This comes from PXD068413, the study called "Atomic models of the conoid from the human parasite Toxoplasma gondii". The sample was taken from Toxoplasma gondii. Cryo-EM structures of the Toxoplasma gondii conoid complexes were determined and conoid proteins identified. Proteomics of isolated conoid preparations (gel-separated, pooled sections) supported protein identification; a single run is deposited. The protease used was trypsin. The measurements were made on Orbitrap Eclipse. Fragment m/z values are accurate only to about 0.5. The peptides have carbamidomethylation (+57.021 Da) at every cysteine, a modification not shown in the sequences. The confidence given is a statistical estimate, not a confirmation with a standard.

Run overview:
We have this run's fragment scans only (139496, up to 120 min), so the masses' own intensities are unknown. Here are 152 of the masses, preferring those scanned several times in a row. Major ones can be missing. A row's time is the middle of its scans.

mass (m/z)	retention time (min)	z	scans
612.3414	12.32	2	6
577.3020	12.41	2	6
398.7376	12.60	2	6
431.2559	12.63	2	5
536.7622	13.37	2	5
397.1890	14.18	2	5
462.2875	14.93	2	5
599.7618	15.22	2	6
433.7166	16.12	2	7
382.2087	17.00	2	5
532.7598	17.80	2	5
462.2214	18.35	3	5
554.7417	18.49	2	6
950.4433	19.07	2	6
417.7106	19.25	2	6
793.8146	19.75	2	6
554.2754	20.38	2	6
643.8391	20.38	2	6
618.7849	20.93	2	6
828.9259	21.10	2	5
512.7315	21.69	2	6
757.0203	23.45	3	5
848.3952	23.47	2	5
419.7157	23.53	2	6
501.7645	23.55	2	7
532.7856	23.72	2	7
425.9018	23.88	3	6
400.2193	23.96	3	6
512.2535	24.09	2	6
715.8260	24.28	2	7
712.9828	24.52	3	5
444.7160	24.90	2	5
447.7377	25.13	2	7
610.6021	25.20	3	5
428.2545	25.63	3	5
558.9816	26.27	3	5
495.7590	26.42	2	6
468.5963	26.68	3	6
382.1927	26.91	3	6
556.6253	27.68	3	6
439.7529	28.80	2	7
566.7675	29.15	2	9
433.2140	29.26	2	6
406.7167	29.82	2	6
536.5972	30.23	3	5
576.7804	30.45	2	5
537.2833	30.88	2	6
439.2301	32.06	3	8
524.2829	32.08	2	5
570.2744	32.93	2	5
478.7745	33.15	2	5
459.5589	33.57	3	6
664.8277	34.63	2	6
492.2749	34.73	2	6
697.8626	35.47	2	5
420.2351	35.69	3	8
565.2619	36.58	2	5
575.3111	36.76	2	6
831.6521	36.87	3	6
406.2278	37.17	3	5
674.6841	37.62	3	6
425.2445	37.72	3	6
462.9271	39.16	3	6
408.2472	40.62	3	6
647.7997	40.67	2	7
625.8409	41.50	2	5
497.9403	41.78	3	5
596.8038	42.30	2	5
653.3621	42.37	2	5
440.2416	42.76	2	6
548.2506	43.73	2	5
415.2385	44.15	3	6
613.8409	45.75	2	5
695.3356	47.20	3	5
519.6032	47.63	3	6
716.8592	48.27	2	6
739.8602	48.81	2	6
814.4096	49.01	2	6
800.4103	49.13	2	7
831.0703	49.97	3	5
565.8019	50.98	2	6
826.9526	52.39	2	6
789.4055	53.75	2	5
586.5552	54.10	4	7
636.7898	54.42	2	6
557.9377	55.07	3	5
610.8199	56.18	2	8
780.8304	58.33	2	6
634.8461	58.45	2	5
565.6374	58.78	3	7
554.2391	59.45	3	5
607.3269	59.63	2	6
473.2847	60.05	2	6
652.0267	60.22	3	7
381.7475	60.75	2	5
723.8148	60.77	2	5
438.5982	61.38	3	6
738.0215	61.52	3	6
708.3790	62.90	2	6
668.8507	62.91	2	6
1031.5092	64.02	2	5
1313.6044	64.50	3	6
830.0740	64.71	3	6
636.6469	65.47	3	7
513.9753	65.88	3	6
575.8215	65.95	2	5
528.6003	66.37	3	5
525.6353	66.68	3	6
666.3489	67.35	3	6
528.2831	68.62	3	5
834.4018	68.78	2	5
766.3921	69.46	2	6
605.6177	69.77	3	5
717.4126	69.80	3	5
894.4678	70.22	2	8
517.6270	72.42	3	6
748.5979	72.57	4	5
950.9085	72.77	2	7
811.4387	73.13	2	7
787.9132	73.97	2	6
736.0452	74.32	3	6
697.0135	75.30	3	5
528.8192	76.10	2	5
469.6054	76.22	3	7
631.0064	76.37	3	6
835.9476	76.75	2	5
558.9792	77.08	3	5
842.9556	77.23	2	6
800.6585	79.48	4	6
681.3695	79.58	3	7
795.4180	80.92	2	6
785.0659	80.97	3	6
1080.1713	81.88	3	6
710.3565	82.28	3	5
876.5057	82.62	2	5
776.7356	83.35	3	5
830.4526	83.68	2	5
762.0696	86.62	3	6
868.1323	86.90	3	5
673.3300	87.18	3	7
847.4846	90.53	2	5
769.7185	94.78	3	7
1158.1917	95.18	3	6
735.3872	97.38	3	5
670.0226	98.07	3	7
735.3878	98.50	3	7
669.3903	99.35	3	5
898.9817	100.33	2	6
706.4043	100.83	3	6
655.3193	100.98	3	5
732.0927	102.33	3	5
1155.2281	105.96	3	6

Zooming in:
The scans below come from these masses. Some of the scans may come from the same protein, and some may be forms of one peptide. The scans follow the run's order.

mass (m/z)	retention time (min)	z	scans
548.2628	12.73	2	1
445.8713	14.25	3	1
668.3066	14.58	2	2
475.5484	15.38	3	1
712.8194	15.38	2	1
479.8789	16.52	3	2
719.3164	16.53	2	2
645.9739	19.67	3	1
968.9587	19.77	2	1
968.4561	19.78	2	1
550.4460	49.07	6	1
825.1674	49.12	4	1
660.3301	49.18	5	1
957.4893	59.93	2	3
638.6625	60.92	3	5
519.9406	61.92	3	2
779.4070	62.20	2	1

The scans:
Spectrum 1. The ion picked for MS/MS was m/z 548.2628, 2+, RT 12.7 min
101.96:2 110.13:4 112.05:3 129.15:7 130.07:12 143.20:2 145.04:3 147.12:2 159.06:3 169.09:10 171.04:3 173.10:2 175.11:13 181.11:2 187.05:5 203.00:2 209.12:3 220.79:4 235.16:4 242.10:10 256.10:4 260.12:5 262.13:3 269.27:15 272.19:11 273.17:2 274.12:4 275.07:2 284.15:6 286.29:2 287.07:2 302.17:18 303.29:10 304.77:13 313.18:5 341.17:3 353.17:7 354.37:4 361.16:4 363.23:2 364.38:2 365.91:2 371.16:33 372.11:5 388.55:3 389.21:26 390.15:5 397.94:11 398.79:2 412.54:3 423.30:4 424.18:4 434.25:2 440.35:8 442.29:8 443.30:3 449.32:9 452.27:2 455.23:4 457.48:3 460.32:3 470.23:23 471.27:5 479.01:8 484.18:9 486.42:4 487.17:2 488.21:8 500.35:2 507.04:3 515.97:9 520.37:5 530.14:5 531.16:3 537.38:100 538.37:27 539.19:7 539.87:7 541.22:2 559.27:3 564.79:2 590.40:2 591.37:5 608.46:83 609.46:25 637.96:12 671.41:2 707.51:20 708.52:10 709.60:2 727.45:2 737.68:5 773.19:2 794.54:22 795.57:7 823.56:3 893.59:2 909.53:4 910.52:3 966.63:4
Best match: (+42.01)-SGDSVAPHQR
Match probability: 99%
Could also be: none in contention
Source protein: CHCH domain-containing protein (TGME49_285510, S8F8M0)
Peak labels: y4 (537.38), y5 (608.46), b4-H2O (371.16), y4 13C (538.37), b4 (389.21), y5 13C (609.46), b5-H2O (470.23), y7 (794.54), y6 (707.51), b3 (302.17), y5++ (304.77), y1 (175.11), b1 (130.07), y7++ (397.94), y6 13C (708.52), y2 (303.29), b2-H2O (169.09), y3 (440.35), b5 (488.21), y7 13C (795.57), b3-H2O (284.15), b5-H2O 13C (471.27), b4 13C (390.15), b4-H2O 13C (372.11), y4-NH3 (520.37), y5-NH3 (591.37), imm H (110.13), a4 (361.16), a3 (274.12), y9 (966.63), y8 (909.53), y3-NH3 (423.30), a5 (460.32), b6 (559.27), y2-NH3 (286.29), b6-H2O (541.22)

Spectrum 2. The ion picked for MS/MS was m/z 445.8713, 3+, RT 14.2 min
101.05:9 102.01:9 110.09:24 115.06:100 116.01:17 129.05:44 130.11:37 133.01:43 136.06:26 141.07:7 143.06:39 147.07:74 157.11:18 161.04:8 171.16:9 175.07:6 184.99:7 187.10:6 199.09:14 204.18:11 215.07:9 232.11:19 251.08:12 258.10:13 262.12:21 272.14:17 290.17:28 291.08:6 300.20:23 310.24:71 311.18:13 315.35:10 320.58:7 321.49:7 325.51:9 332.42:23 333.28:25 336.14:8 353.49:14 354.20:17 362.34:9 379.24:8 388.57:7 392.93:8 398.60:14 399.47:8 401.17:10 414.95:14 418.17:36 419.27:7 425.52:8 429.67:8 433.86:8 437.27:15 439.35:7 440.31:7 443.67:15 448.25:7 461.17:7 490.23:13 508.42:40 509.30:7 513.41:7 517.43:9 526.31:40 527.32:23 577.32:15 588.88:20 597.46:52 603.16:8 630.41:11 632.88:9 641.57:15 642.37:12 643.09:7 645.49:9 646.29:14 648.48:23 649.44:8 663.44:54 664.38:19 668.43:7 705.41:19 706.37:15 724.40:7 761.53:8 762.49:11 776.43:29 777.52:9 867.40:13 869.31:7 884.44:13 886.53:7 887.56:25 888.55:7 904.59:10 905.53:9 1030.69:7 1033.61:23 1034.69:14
Best match: AACEQLHSEYK
Match probability: 99%
Could also be: none in contention
Source protein: CHCH domain-containing protein (TGME49_285510, S8F8M0)
Peak labels: a2 (115.06), y1 (147.07), y2 (310.24), y5 (663.44), y9++ (597.46), y1-H2O (129.05), y4 (526.31), b2 (143.06), y6 (776.43), imm Y (136.06), imm H (110.09), y8 (1033.61), y5++ (332.42), y5 13C (664.38), y8 13C (1034.69), y7 (904.59), y8++ (517.43), y6 13C (777.52), y10++ (632.88), y7-H2O (886.53), y3 (439.35)

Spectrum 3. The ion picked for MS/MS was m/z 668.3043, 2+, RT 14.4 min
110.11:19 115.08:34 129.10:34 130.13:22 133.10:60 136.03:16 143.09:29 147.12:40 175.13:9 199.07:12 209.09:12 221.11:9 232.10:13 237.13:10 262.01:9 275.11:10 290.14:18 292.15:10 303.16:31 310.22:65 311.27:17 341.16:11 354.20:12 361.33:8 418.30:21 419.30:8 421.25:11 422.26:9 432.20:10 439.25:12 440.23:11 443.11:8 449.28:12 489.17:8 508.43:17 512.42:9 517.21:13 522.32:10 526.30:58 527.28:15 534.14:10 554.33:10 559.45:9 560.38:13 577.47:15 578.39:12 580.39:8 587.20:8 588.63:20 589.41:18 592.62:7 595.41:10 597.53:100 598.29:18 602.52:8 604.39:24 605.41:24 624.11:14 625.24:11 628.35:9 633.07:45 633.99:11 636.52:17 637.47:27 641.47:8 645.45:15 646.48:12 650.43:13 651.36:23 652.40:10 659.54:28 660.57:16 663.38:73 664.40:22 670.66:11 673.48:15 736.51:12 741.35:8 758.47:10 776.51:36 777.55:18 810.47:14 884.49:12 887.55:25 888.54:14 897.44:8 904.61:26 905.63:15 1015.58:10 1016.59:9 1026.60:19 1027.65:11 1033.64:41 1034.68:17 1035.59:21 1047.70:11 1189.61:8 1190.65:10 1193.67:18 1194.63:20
Same neutral mass as scan 2, in a different charge state and at about the same time. The peaks in common include that scan's y3, y4, y5, y6, y7, y8, y9++ and y10++.
Best match: AACEQLHSEYK
Match probability: 99%
Could also be: none in contention
Source protein: CHCH domain-containing protein (TGME49_285510, S8F8M0)
Peak labels: y9++ (597.53), y5 (663.38), y2 (310.22), y4 (526.30), y10++ (633.07), y8 (1033.64), y1 (147.12), y6 (776.51), y1-H2O (129.10), a2 (115.08), b3 (303.16), b2 (143.09), precursor-H2O++ (659.54), y7 (904.61), y5 13C (664.40), imm H (110.11), y6 13C (777.55), y9 (1193.67), y8 13C (1034.68), imm Y (136.03), y4 13C (527.28), y7 13C (905.63), b7 (810.47), y3 (439.25), y3-H2O (421.25), b4 (432.20), y6-H2O (758.47), a3 (275.11), y8-H2O (1015.58), b8 (897.44), b10 (1189.61)

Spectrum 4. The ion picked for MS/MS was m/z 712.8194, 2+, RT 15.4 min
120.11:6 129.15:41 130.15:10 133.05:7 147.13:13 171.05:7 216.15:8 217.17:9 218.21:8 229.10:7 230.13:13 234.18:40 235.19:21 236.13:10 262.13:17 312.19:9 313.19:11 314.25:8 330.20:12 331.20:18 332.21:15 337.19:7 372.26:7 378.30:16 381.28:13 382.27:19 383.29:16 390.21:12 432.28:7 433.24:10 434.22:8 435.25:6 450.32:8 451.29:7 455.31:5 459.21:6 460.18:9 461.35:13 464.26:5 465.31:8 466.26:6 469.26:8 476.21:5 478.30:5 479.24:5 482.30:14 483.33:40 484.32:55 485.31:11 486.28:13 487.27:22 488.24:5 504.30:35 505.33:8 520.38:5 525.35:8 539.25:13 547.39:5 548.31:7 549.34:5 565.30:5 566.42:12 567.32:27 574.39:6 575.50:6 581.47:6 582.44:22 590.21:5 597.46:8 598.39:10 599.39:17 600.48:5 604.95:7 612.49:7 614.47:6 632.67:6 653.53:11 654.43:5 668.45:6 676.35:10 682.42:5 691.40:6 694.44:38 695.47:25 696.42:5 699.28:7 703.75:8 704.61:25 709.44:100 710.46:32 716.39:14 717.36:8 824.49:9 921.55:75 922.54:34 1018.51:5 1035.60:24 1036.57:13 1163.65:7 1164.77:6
Best match: CTKNPDPSFCAK
Match probability: 99%
Could also be: none in contention
Source protein: CHCH domain-containing protein (TGME49_285510, S8F8M0)
Peak labels: y6 (709.44), y8 (921.55), y1-H2O (129.15), a2 (234.18), b4 (504.30), y8 13C (922.54), y6 13C (710.46), y9 (1035.60), y10++ (582.44), b4-NH3 (487.27), b2 (262.13), y3 (378.30), b6 (716.39), b4-H2O (486.28), y9 13C (1036.57), y1 (147.13), y8++ (461.35), b3 (390.21), y7 (824.49), precursor-H2O++ (703.75), b4 13C (505.33), y2 (218.21), y4 (525.35), b6 13C (717.36), y5 (612.49), b3-H2O (372.26), b6-NH3 (699.28), y10 (1163.65), a1 (133.05), imm F (120.11), y10 13C (1164.77), y6-H2O (691.40), y9-NH3 (1018.51), b4-NH3 13C (488.24)

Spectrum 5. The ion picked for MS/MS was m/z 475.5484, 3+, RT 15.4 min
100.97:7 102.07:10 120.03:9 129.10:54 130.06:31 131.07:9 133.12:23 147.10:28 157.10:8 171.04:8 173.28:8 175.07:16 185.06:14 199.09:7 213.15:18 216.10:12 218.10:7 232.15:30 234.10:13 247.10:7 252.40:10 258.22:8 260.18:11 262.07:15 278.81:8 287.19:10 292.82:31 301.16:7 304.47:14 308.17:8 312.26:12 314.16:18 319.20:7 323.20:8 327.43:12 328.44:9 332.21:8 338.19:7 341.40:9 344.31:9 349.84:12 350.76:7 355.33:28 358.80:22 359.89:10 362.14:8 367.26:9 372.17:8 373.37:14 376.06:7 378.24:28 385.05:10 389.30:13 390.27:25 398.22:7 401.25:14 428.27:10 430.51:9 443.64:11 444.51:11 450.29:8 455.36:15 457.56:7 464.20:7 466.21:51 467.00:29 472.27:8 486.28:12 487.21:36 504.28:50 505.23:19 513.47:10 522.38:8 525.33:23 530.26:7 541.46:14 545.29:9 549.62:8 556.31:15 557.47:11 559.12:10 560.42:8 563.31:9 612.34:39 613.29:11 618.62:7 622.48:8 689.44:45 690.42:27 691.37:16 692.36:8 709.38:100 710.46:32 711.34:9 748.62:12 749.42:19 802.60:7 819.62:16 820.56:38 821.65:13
The same neutral mass as scan 4, at another charge and at about the same time. Recurring here: scan 4's b3, b4, y1, y2, y3, y4, y5 and y6.
Best match: CTKNPDPSFCAK
Match probability: 99%
Could also be: none in contention
Source protein: CHCH domain-containing protein (TGME49_285510, S8F8M0)
Peak labels: y6 (709.38), y1-H2O (129.10), b4 (504.28), y5 (612.34), b4-NH3 (487.21), y6 13C (710.46), y1 (147.10), y3 (378.24), y6++ (355.33), b3 (390.27), y4 (525.33), a1 (133.12), b6++ (358.80), b4 13C (505.23), b2 (262.07), a2 (234.10), b4-H2O (486.28), y5 13C (613.29), b3-H2O (372.17), a3 (362.14), b7-H2O++ (398.22), b5++ (301.16), y2 (218.10)

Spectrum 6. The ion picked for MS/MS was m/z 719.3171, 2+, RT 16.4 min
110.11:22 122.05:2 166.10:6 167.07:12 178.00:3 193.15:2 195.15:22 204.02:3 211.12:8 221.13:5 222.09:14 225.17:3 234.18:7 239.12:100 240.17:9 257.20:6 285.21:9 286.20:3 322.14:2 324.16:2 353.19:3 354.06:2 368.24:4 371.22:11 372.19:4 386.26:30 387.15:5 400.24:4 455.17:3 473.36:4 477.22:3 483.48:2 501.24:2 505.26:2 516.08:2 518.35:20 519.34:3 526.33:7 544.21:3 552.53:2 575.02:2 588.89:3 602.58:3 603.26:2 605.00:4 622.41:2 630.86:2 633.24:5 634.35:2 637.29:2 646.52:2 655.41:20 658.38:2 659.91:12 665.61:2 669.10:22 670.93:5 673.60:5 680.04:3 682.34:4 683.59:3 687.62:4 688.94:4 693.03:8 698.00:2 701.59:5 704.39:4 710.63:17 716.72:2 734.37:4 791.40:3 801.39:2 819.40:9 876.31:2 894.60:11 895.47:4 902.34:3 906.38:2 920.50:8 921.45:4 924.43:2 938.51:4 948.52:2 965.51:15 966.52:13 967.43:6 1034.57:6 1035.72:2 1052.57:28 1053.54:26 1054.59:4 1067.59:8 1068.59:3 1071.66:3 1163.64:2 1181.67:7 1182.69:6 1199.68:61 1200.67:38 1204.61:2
Best match: THFSACTDFHSK
Match probability: 99%
Could also be: none in contention
Source protein: CHCH domain-containing protein (TGME49_285510, S8F8M0)
Peak labels: b2 (239.12), y10 (1199.68), y10 13C (1200.67), b3 (386.26), y9 (1052.57), y11++ (669.10), imm H (110.11), y4 (518.35), precursor-H2O++ (710.63), y8 (965.51), y11-H2O++ (659.91), y3 (371.22), y7 (894.60), b8 (920.50), b9 (1067.59), a2 (211.12), y2 (234.18), b5-H2O (526.33), y10-H2O (1181.67), y9-H2O (1034.57), b2-H2O (221.13), b3 13C (387.15), b3-H2O (368.24), y7 13C (895.47), y6 (734.37), b4 (473.36), b8 13C (921.45), b6 (704.39), y3 13C (372.19), y4 13C (519.34), b9 13C (1068.59), b5 (544.21), y9-H2O 13C (1035.72), y8-NH3 (948.52), b10 (1204.61)

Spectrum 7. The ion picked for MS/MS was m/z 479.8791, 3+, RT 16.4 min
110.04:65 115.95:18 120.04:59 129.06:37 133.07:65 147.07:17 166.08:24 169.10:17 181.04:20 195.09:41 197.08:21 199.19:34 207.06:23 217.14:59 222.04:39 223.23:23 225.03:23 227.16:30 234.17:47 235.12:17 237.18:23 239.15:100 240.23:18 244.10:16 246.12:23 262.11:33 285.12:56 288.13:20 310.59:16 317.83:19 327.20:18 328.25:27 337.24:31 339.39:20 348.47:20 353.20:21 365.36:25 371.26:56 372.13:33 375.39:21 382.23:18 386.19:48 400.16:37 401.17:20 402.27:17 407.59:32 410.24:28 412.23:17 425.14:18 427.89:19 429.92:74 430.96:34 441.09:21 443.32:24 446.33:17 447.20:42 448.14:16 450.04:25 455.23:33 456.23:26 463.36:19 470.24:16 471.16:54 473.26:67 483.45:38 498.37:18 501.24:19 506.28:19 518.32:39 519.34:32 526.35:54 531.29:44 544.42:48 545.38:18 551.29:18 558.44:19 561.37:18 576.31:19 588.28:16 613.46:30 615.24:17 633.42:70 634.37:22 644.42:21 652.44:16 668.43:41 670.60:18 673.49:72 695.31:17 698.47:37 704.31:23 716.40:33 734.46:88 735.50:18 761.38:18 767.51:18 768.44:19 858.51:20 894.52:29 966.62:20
Same neutral mass as scan 6, in a different charge state and at about the same time. Recurring here: that scan's b4, b5, b6, y2, y3, y4, y6 and y7.
Best match: THFSACTDFHSK
Match probability: 99%
Could also be: none in contention
Source protein: CHCH domain-containing protein (TGME49_285510, S8F8M0)
Peak labels: b2 (239.15), y6 (734.46), y5 (633.42), b4 (473.26), imm H (110.04), imm F (120.04), y3 (371.26), b5 (544.42), b3 (386.19), y2 (234.17), y4 (518.32), y8++ (483.45), b4-H2O (455.23), y7 (894.52), b4++ (237.18), b6 (704.31), y5 13C (634.37), b5 13C (545.38), y6 13C (735.50), y1 (147.07)

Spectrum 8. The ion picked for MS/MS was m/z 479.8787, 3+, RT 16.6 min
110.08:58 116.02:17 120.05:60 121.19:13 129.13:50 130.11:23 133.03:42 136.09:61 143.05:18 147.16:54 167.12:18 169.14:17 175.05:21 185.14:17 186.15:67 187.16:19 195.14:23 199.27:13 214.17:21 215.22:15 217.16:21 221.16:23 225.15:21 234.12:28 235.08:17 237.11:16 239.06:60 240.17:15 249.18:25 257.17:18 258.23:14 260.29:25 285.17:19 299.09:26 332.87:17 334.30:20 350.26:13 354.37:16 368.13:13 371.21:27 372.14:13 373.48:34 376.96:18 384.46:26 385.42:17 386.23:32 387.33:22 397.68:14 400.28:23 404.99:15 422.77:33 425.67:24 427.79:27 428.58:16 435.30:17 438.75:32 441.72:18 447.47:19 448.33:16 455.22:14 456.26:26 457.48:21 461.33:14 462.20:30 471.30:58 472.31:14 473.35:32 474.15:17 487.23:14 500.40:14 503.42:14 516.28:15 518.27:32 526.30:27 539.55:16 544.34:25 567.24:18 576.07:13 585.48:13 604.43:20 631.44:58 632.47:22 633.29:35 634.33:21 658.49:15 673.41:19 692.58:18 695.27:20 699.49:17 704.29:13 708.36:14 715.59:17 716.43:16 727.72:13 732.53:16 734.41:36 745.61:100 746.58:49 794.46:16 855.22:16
Same precursor as scan 7 and at about the same time. Shared peaks include that scan's b5, b6, y1, y2, y3, y4, y5 and y6.
Best match: THFSACTDFHSK
Match probability: 99%
Could also be: none in contention
Source protein: CHCH domain-containing protein (TGME49_285510, S8F8M0)
Peak labels: y3++ (186.15), imm F (120.05), b2 (239.06), imm H (110.08), y1 (147.16), y1-H2O (129.13), y6 (734.41), y5 (633.29), y4 (518.27), b3 (386.23), b4 (473.35), y2 (234.12), y3 (371.21), b5 (544.34), y2-NH3 (217.16), b4-H2O (455.22), b6 (704.29)

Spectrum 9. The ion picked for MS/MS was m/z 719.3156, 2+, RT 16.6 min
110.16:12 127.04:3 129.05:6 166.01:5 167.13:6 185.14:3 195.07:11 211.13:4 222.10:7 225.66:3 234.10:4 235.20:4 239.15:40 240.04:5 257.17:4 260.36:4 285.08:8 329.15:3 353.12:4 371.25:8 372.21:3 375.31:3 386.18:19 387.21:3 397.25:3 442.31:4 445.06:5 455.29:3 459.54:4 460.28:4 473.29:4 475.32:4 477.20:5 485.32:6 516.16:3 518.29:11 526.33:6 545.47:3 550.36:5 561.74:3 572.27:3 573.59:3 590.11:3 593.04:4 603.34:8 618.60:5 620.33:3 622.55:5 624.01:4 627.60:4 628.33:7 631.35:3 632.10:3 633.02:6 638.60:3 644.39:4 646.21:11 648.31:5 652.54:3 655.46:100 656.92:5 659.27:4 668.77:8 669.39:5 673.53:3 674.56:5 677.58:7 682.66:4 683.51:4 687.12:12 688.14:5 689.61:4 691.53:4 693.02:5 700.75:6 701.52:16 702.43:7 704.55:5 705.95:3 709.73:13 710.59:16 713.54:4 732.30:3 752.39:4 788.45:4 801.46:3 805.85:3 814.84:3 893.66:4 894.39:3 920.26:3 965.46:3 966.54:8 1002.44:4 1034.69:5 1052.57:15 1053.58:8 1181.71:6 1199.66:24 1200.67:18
The same neutral mass as scan 7, at another charge and at about the same time. Recurring here: that scan's b2, b3, b4, y2, y3, y4 and y7.
Best match: THFSACTDFHSK
Match probability: 99%
Could also be: none in contention
Source protein: CHCH domain-containing protein (TGME49_285510, S8F8M0)
Peak labels: b2 (239.15), y10 (1199.66), b3 (386.18), y10 13C (1200.67), precursor-H2O++ (710.59), y9 (1052.57), imm H (110.16), b11++ (646.21), y4 (518.29), y3 (371.25), y9 13C (1053.58), b5-H2O (526.33), b4 (473.29), a2 (211.13), y2 (234.10), y8 (965.46), y7 (894.39), b4-H2O (455.29), b3 13C (387.21)

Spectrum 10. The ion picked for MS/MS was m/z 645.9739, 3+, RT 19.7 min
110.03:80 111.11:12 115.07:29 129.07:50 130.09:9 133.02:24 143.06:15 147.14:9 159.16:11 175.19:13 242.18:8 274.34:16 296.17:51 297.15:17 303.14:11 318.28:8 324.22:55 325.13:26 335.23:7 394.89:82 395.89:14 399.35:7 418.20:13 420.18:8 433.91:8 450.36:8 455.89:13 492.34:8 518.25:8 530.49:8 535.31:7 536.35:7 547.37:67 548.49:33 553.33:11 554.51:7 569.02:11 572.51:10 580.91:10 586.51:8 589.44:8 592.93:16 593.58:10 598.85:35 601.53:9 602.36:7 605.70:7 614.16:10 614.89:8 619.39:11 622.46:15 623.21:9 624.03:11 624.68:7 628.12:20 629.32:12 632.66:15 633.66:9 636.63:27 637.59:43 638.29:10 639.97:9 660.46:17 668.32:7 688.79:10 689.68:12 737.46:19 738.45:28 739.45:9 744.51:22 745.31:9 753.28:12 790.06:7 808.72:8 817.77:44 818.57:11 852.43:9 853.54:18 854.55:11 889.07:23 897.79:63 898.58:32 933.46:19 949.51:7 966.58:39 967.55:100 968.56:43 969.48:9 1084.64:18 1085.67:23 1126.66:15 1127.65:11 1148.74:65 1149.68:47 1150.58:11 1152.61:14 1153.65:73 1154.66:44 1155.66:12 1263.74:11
Against scan 3, the neutral mass is about 600.31 Da heavier. Recurring here: scan 3's b2, b3 and y1. Shifted by that mass, divided by the ion's charge: that scan's y4 to 1126.66 (y9 here), y5 to 1263.74 (y10 here), y9++ to 897.79 (y14++ here).
Best match: AACEQLHSEYKQCLAK
Match probability: 99%
Could also be: none in contention
Source protein: CHCH domain-containing protein (TGME49_285510, S8F8M0)
Peak labels: imm H (110.03), y14++ (897.79), y1-H2O (129.07), y13++ (817.77), y14+++ (598.85), a2 (115.07), y15+++ (622.46), y10++ (632.66), y9 (1126.66), b2 (143.06), y7++ (455.89), y12++ (753.28), y5 (619.39), b3 (303.14), y9 13C (1127.65), y10 (1263.74), y11++ (688.79), precursor-H2O+++ (639.97), y1 (147.14)

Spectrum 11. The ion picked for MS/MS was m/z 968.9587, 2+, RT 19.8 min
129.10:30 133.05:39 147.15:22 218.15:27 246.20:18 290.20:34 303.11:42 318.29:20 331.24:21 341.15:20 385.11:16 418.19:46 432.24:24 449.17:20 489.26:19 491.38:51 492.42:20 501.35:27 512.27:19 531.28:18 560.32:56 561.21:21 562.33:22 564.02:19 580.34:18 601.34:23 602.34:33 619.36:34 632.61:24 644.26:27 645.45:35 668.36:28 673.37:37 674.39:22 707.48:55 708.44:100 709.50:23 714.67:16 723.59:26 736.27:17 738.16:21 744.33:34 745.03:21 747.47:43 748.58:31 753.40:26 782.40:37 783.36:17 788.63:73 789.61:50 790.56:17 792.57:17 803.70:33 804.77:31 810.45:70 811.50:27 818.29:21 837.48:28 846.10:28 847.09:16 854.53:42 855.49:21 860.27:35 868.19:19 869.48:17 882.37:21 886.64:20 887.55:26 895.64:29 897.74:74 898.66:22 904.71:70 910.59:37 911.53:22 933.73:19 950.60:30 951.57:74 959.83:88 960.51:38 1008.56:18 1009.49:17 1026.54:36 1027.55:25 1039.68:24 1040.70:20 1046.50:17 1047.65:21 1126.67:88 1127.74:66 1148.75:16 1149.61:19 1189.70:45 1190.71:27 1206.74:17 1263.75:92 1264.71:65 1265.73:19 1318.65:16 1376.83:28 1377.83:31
Best match: AACEQLHSEYKQCLAK picked at isotope +1
Match probability: 98%
Could also be: none in contention
Source protein: CHCH domain-containing protein (TGME49_285510, S8F8M0)
Peak labels: y10 (1263.75), y9 (1126.67), precursor-H2O++ (959.83), y14++ (897.74), b7 (810.45), y9 13C (1127.74), y10 13C (1264.71), b5 (560.32), y4 (491.38), b10 (1189.70), y6 (747.47), b3 (303.11), y7 (910.59), b6 (673.37), b9 (1026.54), y5 (619.36), y1-H2O (129.10), b15++ (895.64), y11 (1376.83), b7 13C (811.50), y2 (218.15), b10 13C (1190.71), b12++ (723.59), b9 13C (1027.55), b4 (432.24), y10++ (632.61), y8 (1039.68), y5-H2O (601.34), y7 13C (911.53), y1 (147.15), b5 13C (561.21), y3 (331.24), y4 13C (492.42), y8 13C (1040.70), y9++ (564.02), b9-H2O (1008.56), a8 (869.48)

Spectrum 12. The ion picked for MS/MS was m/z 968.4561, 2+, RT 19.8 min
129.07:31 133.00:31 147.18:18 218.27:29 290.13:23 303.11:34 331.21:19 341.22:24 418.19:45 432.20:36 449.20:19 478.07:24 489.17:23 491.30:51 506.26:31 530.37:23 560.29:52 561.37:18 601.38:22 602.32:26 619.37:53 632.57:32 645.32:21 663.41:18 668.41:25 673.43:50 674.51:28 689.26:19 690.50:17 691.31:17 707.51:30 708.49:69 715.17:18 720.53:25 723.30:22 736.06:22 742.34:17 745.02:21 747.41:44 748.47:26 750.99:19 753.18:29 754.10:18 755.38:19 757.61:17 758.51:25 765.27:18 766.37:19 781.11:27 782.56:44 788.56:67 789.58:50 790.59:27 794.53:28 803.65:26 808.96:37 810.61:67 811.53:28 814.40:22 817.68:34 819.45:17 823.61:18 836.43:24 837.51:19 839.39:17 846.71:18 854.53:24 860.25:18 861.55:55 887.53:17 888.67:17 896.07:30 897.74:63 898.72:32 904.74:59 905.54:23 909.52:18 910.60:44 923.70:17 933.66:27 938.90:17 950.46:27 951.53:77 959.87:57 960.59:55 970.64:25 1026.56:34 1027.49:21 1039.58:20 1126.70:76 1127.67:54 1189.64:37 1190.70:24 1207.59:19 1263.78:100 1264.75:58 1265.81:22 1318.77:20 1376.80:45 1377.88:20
Same neutral mass as scan 10, at another charge and at about the same time. Recurring here: that scan's y5, y9, y10, y10++, y11++, y12++, y13++ and y14++.
Best match: AACEQLHSEYKQCLAK
Match probability: 99%
Could also be: none in contention
Source protein: CHCH domain-containing protein (TGME49_285510, S8F8M0)
Peak labels: y10 (1263.78), y9 (1126.70), b7 (810.61), y14++ (897.74), y10 13C (1264.75), precursor-H2O++ (959.87), y9 13C (1127.67), y5 (619.37), b5 (560.29), y4 (491.30), b6 (673.43), y11 (1376.80), y6 (747.41), y7 (910.60), b10 (1189.64), b4 (432.20), y13++ (817.68), b9 (1026.56), b3 (303.11), y10++ (632.57), y12++ (753.18), y2 (218.27), b7 13C (811.53), b6 13C (674.51), y6 13C (748.47), b13++ (803.65), b10 13C (1190.70), y5-H2O (601.38), b9 13C (1027.49), y8 (1039.58), y11 13C (1377.88), y3 (331.21), y11++ (689.26), b5 13C (561.37), y1 (147.18)

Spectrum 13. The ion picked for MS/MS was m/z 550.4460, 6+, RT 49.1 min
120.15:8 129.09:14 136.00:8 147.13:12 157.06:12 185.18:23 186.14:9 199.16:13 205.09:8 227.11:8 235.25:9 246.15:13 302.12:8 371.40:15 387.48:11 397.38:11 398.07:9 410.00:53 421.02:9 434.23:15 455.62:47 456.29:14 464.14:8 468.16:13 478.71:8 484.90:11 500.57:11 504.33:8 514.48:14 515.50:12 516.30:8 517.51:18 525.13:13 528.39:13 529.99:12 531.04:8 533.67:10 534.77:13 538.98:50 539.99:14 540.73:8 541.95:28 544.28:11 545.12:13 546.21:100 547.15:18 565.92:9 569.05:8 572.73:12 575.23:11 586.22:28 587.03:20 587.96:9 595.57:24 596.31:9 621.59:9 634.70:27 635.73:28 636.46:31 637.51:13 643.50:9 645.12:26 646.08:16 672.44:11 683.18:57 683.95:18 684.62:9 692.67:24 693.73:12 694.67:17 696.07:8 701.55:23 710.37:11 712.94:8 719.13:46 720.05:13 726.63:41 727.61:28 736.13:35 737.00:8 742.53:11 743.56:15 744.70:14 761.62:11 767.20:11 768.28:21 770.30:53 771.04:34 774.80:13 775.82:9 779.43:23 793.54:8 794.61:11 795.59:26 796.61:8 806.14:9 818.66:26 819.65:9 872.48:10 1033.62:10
Best match: ECNRPQGPHLVLSSSPSSPPHYELRPEVK
Match probability: 99%
Could also be: none in contention
Source protein: CHCH domain-containing protein (TGME49_285510, S8F8M0)
Peak labels: y14+++ (546.21), y11++ (683.18), b9++ (538.98), y12++ (726.63), y14++ (818.66), b12++ (701.55), y2 (246.15), y1 (147.13), y8 (1033.62), imm Y (136.00)

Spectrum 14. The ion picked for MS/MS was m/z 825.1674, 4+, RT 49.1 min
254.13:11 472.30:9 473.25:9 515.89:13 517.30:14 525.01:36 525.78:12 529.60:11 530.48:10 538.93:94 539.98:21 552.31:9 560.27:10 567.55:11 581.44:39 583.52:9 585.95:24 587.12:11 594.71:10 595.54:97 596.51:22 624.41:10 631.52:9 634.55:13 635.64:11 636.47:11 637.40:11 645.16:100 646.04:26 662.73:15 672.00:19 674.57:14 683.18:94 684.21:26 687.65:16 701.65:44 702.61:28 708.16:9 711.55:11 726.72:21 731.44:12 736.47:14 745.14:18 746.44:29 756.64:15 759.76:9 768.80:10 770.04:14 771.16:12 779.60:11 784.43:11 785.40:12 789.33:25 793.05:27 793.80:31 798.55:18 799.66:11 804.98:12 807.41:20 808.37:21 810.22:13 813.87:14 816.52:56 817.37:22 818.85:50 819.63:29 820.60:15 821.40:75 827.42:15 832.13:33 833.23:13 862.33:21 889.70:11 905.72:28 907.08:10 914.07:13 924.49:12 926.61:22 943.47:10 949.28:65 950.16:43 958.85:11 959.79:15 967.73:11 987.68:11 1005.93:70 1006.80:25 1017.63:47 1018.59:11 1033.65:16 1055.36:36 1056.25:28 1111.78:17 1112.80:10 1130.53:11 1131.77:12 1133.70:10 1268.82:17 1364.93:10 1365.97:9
Same neutral mass as scan 13, at another charge and at about the same time. Shared peaks include scan 13's b9++, b12++, y8, y11++ and y14++.
Best match: ECNRPQGPHLVLSSSPSSPPHYELRPEVK
Match probability: 99%
Could also be: none in contention
Source protein: CHCH domain-containing protein (TGME49_285510, S8F8M0)
Peak labels: b11++ (645.16), b10++ (595.54), y11++ (683.18), b9++ (538.93), y18++ (1005.93), y17++ (949.28), y14++ (818.85), b12++ (701.65), y19++ (1055.36), b15++ (832.13), y16++ (905.72), b13++ (745.14), y20++ (1111.78), y8 (1033.65), b6 (785.40), b18++ (967.73), b4 (560.27), y11 (1364.93), y11 13C (1365.97), y4 (472.30)

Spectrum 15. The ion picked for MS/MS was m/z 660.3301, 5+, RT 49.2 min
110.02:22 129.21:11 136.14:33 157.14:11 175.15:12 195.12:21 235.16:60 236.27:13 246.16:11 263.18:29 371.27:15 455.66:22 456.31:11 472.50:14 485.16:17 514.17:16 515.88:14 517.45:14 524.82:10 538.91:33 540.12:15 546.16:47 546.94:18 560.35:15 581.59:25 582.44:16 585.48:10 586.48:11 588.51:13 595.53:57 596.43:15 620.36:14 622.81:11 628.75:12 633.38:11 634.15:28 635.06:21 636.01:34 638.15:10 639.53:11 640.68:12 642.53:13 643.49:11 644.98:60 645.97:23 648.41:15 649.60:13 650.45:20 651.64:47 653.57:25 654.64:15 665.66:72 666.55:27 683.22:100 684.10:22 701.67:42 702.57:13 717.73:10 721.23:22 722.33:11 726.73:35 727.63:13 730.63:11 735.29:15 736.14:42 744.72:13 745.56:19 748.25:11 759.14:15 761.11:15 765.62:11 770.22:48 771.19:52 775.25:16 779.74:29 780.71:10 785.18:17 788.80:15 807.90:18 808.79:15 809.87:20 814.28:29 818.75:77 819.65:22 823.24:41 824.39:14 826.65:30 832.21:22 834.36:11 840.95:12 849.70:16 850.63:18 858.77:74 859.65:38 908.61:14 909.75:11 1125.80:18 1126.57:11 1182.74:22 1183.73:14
Same neutral mass as scan 13, at another charge and at about the same time. The peaks in common include that scan's b9++, b12++, y2, y12++, y14++ and y14+++.
Best match: ECNRPQGPHLVLSSSPSSPPHYELRPEVK
Match probability: 90%
Could also be: none in contention
Source protein: CHCH domain-containing protein (TGME49_285510, S8F8M0)
Peak labels: y14++ (818.75), b11++ (644.98), b10++ (595.53), y13++ (770.22), y14+++ (546.16), b12++ (701.67), y12++ (726.73), imm Y (136.14), b9++ (538.91), b15++ (832.21), imm H (110.02), b4 (560.35), y8++ (517.45), y2 (246.16)

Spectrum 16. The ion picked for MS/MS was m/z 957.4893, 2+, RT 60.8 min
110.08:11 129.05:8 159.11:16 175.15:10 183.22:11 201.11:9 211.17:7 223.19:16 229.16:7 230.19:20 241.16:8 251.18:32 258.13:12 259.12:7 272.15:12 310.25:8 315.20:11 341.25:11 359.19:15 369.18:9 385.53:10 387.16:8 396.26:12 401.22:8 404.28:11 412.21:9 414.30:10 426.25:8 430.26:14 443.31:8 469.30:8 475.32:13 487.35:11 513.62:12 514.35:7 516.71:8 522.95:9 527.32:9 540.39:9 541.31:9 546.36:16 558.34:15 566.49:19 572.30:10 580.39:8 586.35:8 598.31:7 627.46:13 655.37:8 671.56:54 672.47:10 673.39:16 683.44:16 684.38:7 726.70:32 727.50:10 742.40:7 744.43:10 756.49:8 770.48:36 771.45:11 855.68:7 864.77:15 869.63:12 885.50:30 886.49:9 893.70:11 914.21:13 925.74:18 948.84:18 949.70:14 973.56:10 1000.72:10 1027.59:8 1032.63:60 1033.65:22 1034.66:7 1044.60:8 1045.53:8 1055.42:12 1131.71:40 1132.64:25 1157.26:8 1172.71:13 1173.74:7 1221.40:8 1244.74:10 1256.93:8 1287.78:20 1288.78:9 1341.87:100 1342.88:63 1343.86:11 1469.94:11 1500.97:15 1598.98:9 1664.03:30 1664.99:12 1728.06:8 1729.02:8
Best match: HLYNVDSTDLGSAVAPVR
Match probability: 90%
Could also be: none in contention
Source protein: CHCH domain-containing protein (TGME49_285510, S8F8M0)
Peak labels: b2 (251.18), y16 (1664.03), y13 (1287.78), precursor-H2O++ (948.84), a2 (223.19), y15 (1500.97), b5 (627.46), y12 (1172.71), y16 13C (1664.99), y9 (869.63), b3-H2O (396.26), y1 (175.15), b3 (414.30), y5 (541.31), y13 13C (1288.78), b9 (1045.53), y8 (756.49), b9-H2O (1027.59), b6 (742.40), y12 13C (1173.74)

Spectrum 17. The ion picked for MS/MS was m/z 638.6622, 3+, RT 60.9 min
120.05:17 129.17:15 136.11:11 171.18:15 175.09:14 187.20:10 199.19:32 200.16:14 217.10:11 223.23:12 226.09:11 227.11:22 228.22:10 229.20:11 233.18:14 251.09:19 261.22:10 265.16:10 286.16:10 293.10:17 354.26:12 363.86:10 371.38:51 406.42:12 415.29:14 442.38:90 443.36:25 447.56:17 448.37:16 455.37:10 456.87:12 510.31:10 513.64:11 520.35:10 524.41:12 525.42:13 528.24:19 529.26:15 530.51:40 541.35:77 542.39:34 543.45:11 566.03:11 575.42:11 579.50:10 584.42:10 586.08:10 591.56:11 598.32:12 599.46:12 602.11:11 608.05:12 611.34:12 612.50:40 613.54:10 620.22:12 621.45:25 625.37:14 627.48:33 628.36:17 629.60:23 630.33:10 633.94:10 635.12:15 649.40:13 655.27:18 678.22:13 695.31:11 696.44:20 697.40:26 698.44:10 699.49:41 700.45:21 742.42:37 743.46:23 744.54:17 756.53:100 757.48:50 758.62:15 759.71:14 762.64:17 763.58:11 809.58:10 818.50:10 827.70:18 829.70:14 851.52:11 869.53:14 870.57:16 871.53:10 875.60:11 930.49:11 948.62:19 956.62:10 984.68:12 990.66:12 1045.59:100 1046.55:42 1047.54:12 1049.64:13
Same neutral mass as scan 16, in a different charge state and at about the same time. Shared peaks include that scan's b5, b6, b9, y5, y8 and y9.
Best match: HLYNVDSTDLGSAVAPVR
Match probability: 99%
Could also be: none in contention
Source protein: CHCH domain-containing protein (TGME49_285510, S8F8M0)
Peak labels: y8 (756.53), b9 (1045.59), y4 (442.38), y5 (541.35), y3 (371.38), y8 13C (757.48), b9 13C (1046.55), y7 (699.49), y6 (612.50), b6 (742.42), y5 13C (542.39), b5 (627.48), y4 13C (443.36), b6 13C (743.46), y7 13C (700.45), b5 13C (628.36), b17++ (870.57), b7++ (415.29), y9 (869.53), b2-H2O (233.18), y10 (984.68), a2 (223.23), a5 or b11-H2O++ (599.46), y3-NH3 (354.26), y5-NH3 (524.41), imm Y (136.11), b8 (930.49), y6 13C (613.54), b4-H2O (510.31)

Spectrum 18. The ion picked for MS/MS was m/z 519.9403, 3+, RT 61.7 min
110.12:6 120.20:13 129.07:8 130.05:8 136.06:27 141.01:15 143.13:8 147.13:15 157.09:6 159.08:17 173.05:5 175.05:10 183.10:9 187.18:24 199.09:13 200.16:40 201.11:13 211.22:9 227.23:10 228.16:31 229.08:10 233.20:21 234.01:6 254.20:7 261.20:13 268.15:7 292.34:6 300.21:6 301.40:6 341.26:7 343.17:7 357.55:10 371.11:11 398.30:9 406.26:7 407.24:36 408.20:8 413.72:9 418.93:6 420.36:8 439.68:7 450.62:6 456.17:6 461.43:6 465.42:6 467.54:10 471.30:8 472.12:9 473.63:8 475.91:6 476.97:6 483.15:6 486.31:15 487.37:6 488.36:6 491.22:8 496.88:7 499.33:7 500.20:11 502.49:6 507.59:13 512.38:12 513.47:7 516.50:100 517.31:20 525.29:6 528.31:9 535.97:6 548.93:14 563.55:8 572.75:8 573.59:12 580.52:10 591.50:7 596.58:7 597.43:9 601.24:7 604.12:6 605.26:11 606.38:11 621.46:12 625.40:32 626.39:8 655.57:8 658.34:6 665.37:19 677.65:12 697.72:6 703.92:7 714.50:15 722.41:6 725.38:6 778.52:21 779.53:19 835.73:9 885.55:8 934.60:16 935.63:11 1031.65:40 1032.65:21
Best match: ADLNLPGYGHIPYK
Match probability: 99%
Could also be: none in contention
Source protein: CHCH domain-containing protein (TGME49_285510, S8F8M0)
Peak labels: y9++ (516.50), y9 (1031.65), y3 (407.24), imm Y (136.06), b2 (187.18), y9 13C (1032.65), a2 (159.08), y8 (934.60), y1 (147.13), y6 (714.50), y8 13C (935.63), y3 13C (408.20), b7++ (341.26), b3 (300.21), imm H (110.12)

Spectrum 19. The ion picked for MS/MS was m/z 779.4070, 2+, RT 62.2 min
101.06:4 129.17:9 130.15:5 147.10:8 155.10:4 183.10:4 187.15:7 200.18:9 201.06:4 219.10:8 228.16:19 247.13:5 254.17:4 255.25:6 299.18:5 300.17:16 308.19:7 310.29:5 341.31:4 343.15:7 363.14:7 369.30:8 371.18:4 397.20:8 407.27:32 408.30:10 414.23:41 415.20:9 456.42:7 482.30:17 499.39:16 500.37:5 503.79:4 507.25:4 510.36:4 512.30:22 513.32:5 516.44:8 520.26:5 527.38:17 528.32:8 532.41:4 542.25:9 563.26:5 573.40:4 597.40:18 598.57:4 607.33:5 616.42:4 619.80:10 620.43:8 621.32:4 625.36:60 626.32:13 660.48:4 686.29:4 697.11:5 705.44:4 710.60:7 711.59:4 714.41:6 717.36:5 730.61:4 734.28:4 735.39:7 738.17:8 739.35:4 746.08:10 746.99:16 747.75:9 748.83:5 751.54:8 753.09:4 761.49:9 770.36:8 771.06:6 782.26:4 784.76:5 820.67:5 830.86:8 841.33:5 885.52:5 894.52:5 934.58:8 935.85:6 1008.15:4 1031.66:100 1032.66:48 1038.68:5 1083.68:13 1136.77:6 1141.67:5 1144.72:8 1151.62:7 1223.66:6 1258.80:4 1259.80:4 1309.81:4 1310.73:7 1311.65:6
The same neutral mass as scan 18, in a different charge state and at about the same time. The peaks in common include that scan's b2, b3, y1, y3, y6, y8, y9 and y9++.
Best match: ADLNLPGYGHIPYK
Match probability: 99%
Could also be: none in contention
Source protein: CHCH domain-containing protein (TGME49_285510, S8F8M0)
Peak labels: y9 (1031.66), y9 13C (1032.66), b4 (414.23), y3 (407.27), b5 (527.38), b3 (300.17), a5 (499.39), y3 13C (408.30), y1-H2O (129.17), b4 13C (415.20), b4-NH3 (397.20), y8 (934.58), y10 (1144.72), precursor-H2O++ (770.36), y9++ (516.44), y1 (147.10), b2 (187.15), b11 (1151.62), y6 (714.41), y2 (310.29), y4 (520.26), b10 (1038.68), b6-NH3 (607.33), y11 (1258.80), b5-NH3 (510.36), y11 13C (1259.80)

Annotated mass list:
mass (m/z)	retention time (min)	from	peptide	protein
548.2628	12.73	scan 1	(+42.01)-SGDSVAPHQR	CHCH domain-containing protein (S8F8M0)
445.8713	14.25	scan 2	AACEQLHSEYK	CHCH domain-containing protein (S8F8M0)
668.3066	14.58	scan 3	AACEQLHSEYK	CHCH domain-containing protein (S8F8M0)
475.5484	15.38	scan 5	CTKNPDPSFCAK	CHCH domain-containing protein (S8F8M0)
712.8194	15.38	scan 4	CTKNPDPSFCAK	CHCH domain-containing protein (S8F8M0)
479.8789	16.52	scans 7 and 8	THFSACTDFHSK	CHCH domain-containing protein (S8F8M0)
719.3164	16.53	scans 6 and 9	THFSACTDFHSK	CHCH domain-containing protein (S8F8M0)
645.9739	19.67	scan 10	AACEQLHSEYKQCLAK	CHCH domain-containing protein (S8F8M0)
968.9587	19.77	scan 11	AACEQLHSEYKQCLAK picked at isotope +1	CHCH domain-containing protein (S8F8M0)
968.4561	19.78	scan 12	AACEQLHSEYKQCLAK	CHCH domain-containing protein (S8F8M0)
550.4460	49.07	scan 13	ECNRPQGPHLVLSSSPSSPPHYELRPEVK	CHCH domain-containing protein (S8F8M0)
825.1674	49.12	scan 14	ECNRPQGPHLVLSSSPSSPPHYELRPEVK	CHCH domain-containing protein (S8F8M0)
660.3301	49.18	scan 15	ECNRPQGPHLVLSSSPSSPPHYELRPEVK	CHCH domain-containing protein (S8F8M0)
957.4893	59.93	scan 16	HLYNVDSTDLGSAVAPVR	CHCH domain-containing protein (S8F8M0)
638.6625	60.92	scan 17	HLYNVDSTDLGSAVAPVR	CHCH domain-containing protein (S8F8M0)
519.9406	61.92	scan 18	ADLNLPGYGHIPYK	CHCH domain-containing protein (S8F8M0)
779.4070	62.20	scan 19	ADLNLPGYGHIPYK	CHCH domain-containing protein (S8F8M0)

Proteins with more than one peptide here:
- Scans 1, 2, 3, 4, 5, 6, 7, 8, 9, 10, 11, 12, 13, 14, 15, 16, 17, 18 and 19: 8 peptides of CHCH domain-containing protein (TGME49_285510, S8F8M0). These scans cover residues 2-27, 31-42, 65-76, 83-129 and 143-156 of its 166 residues.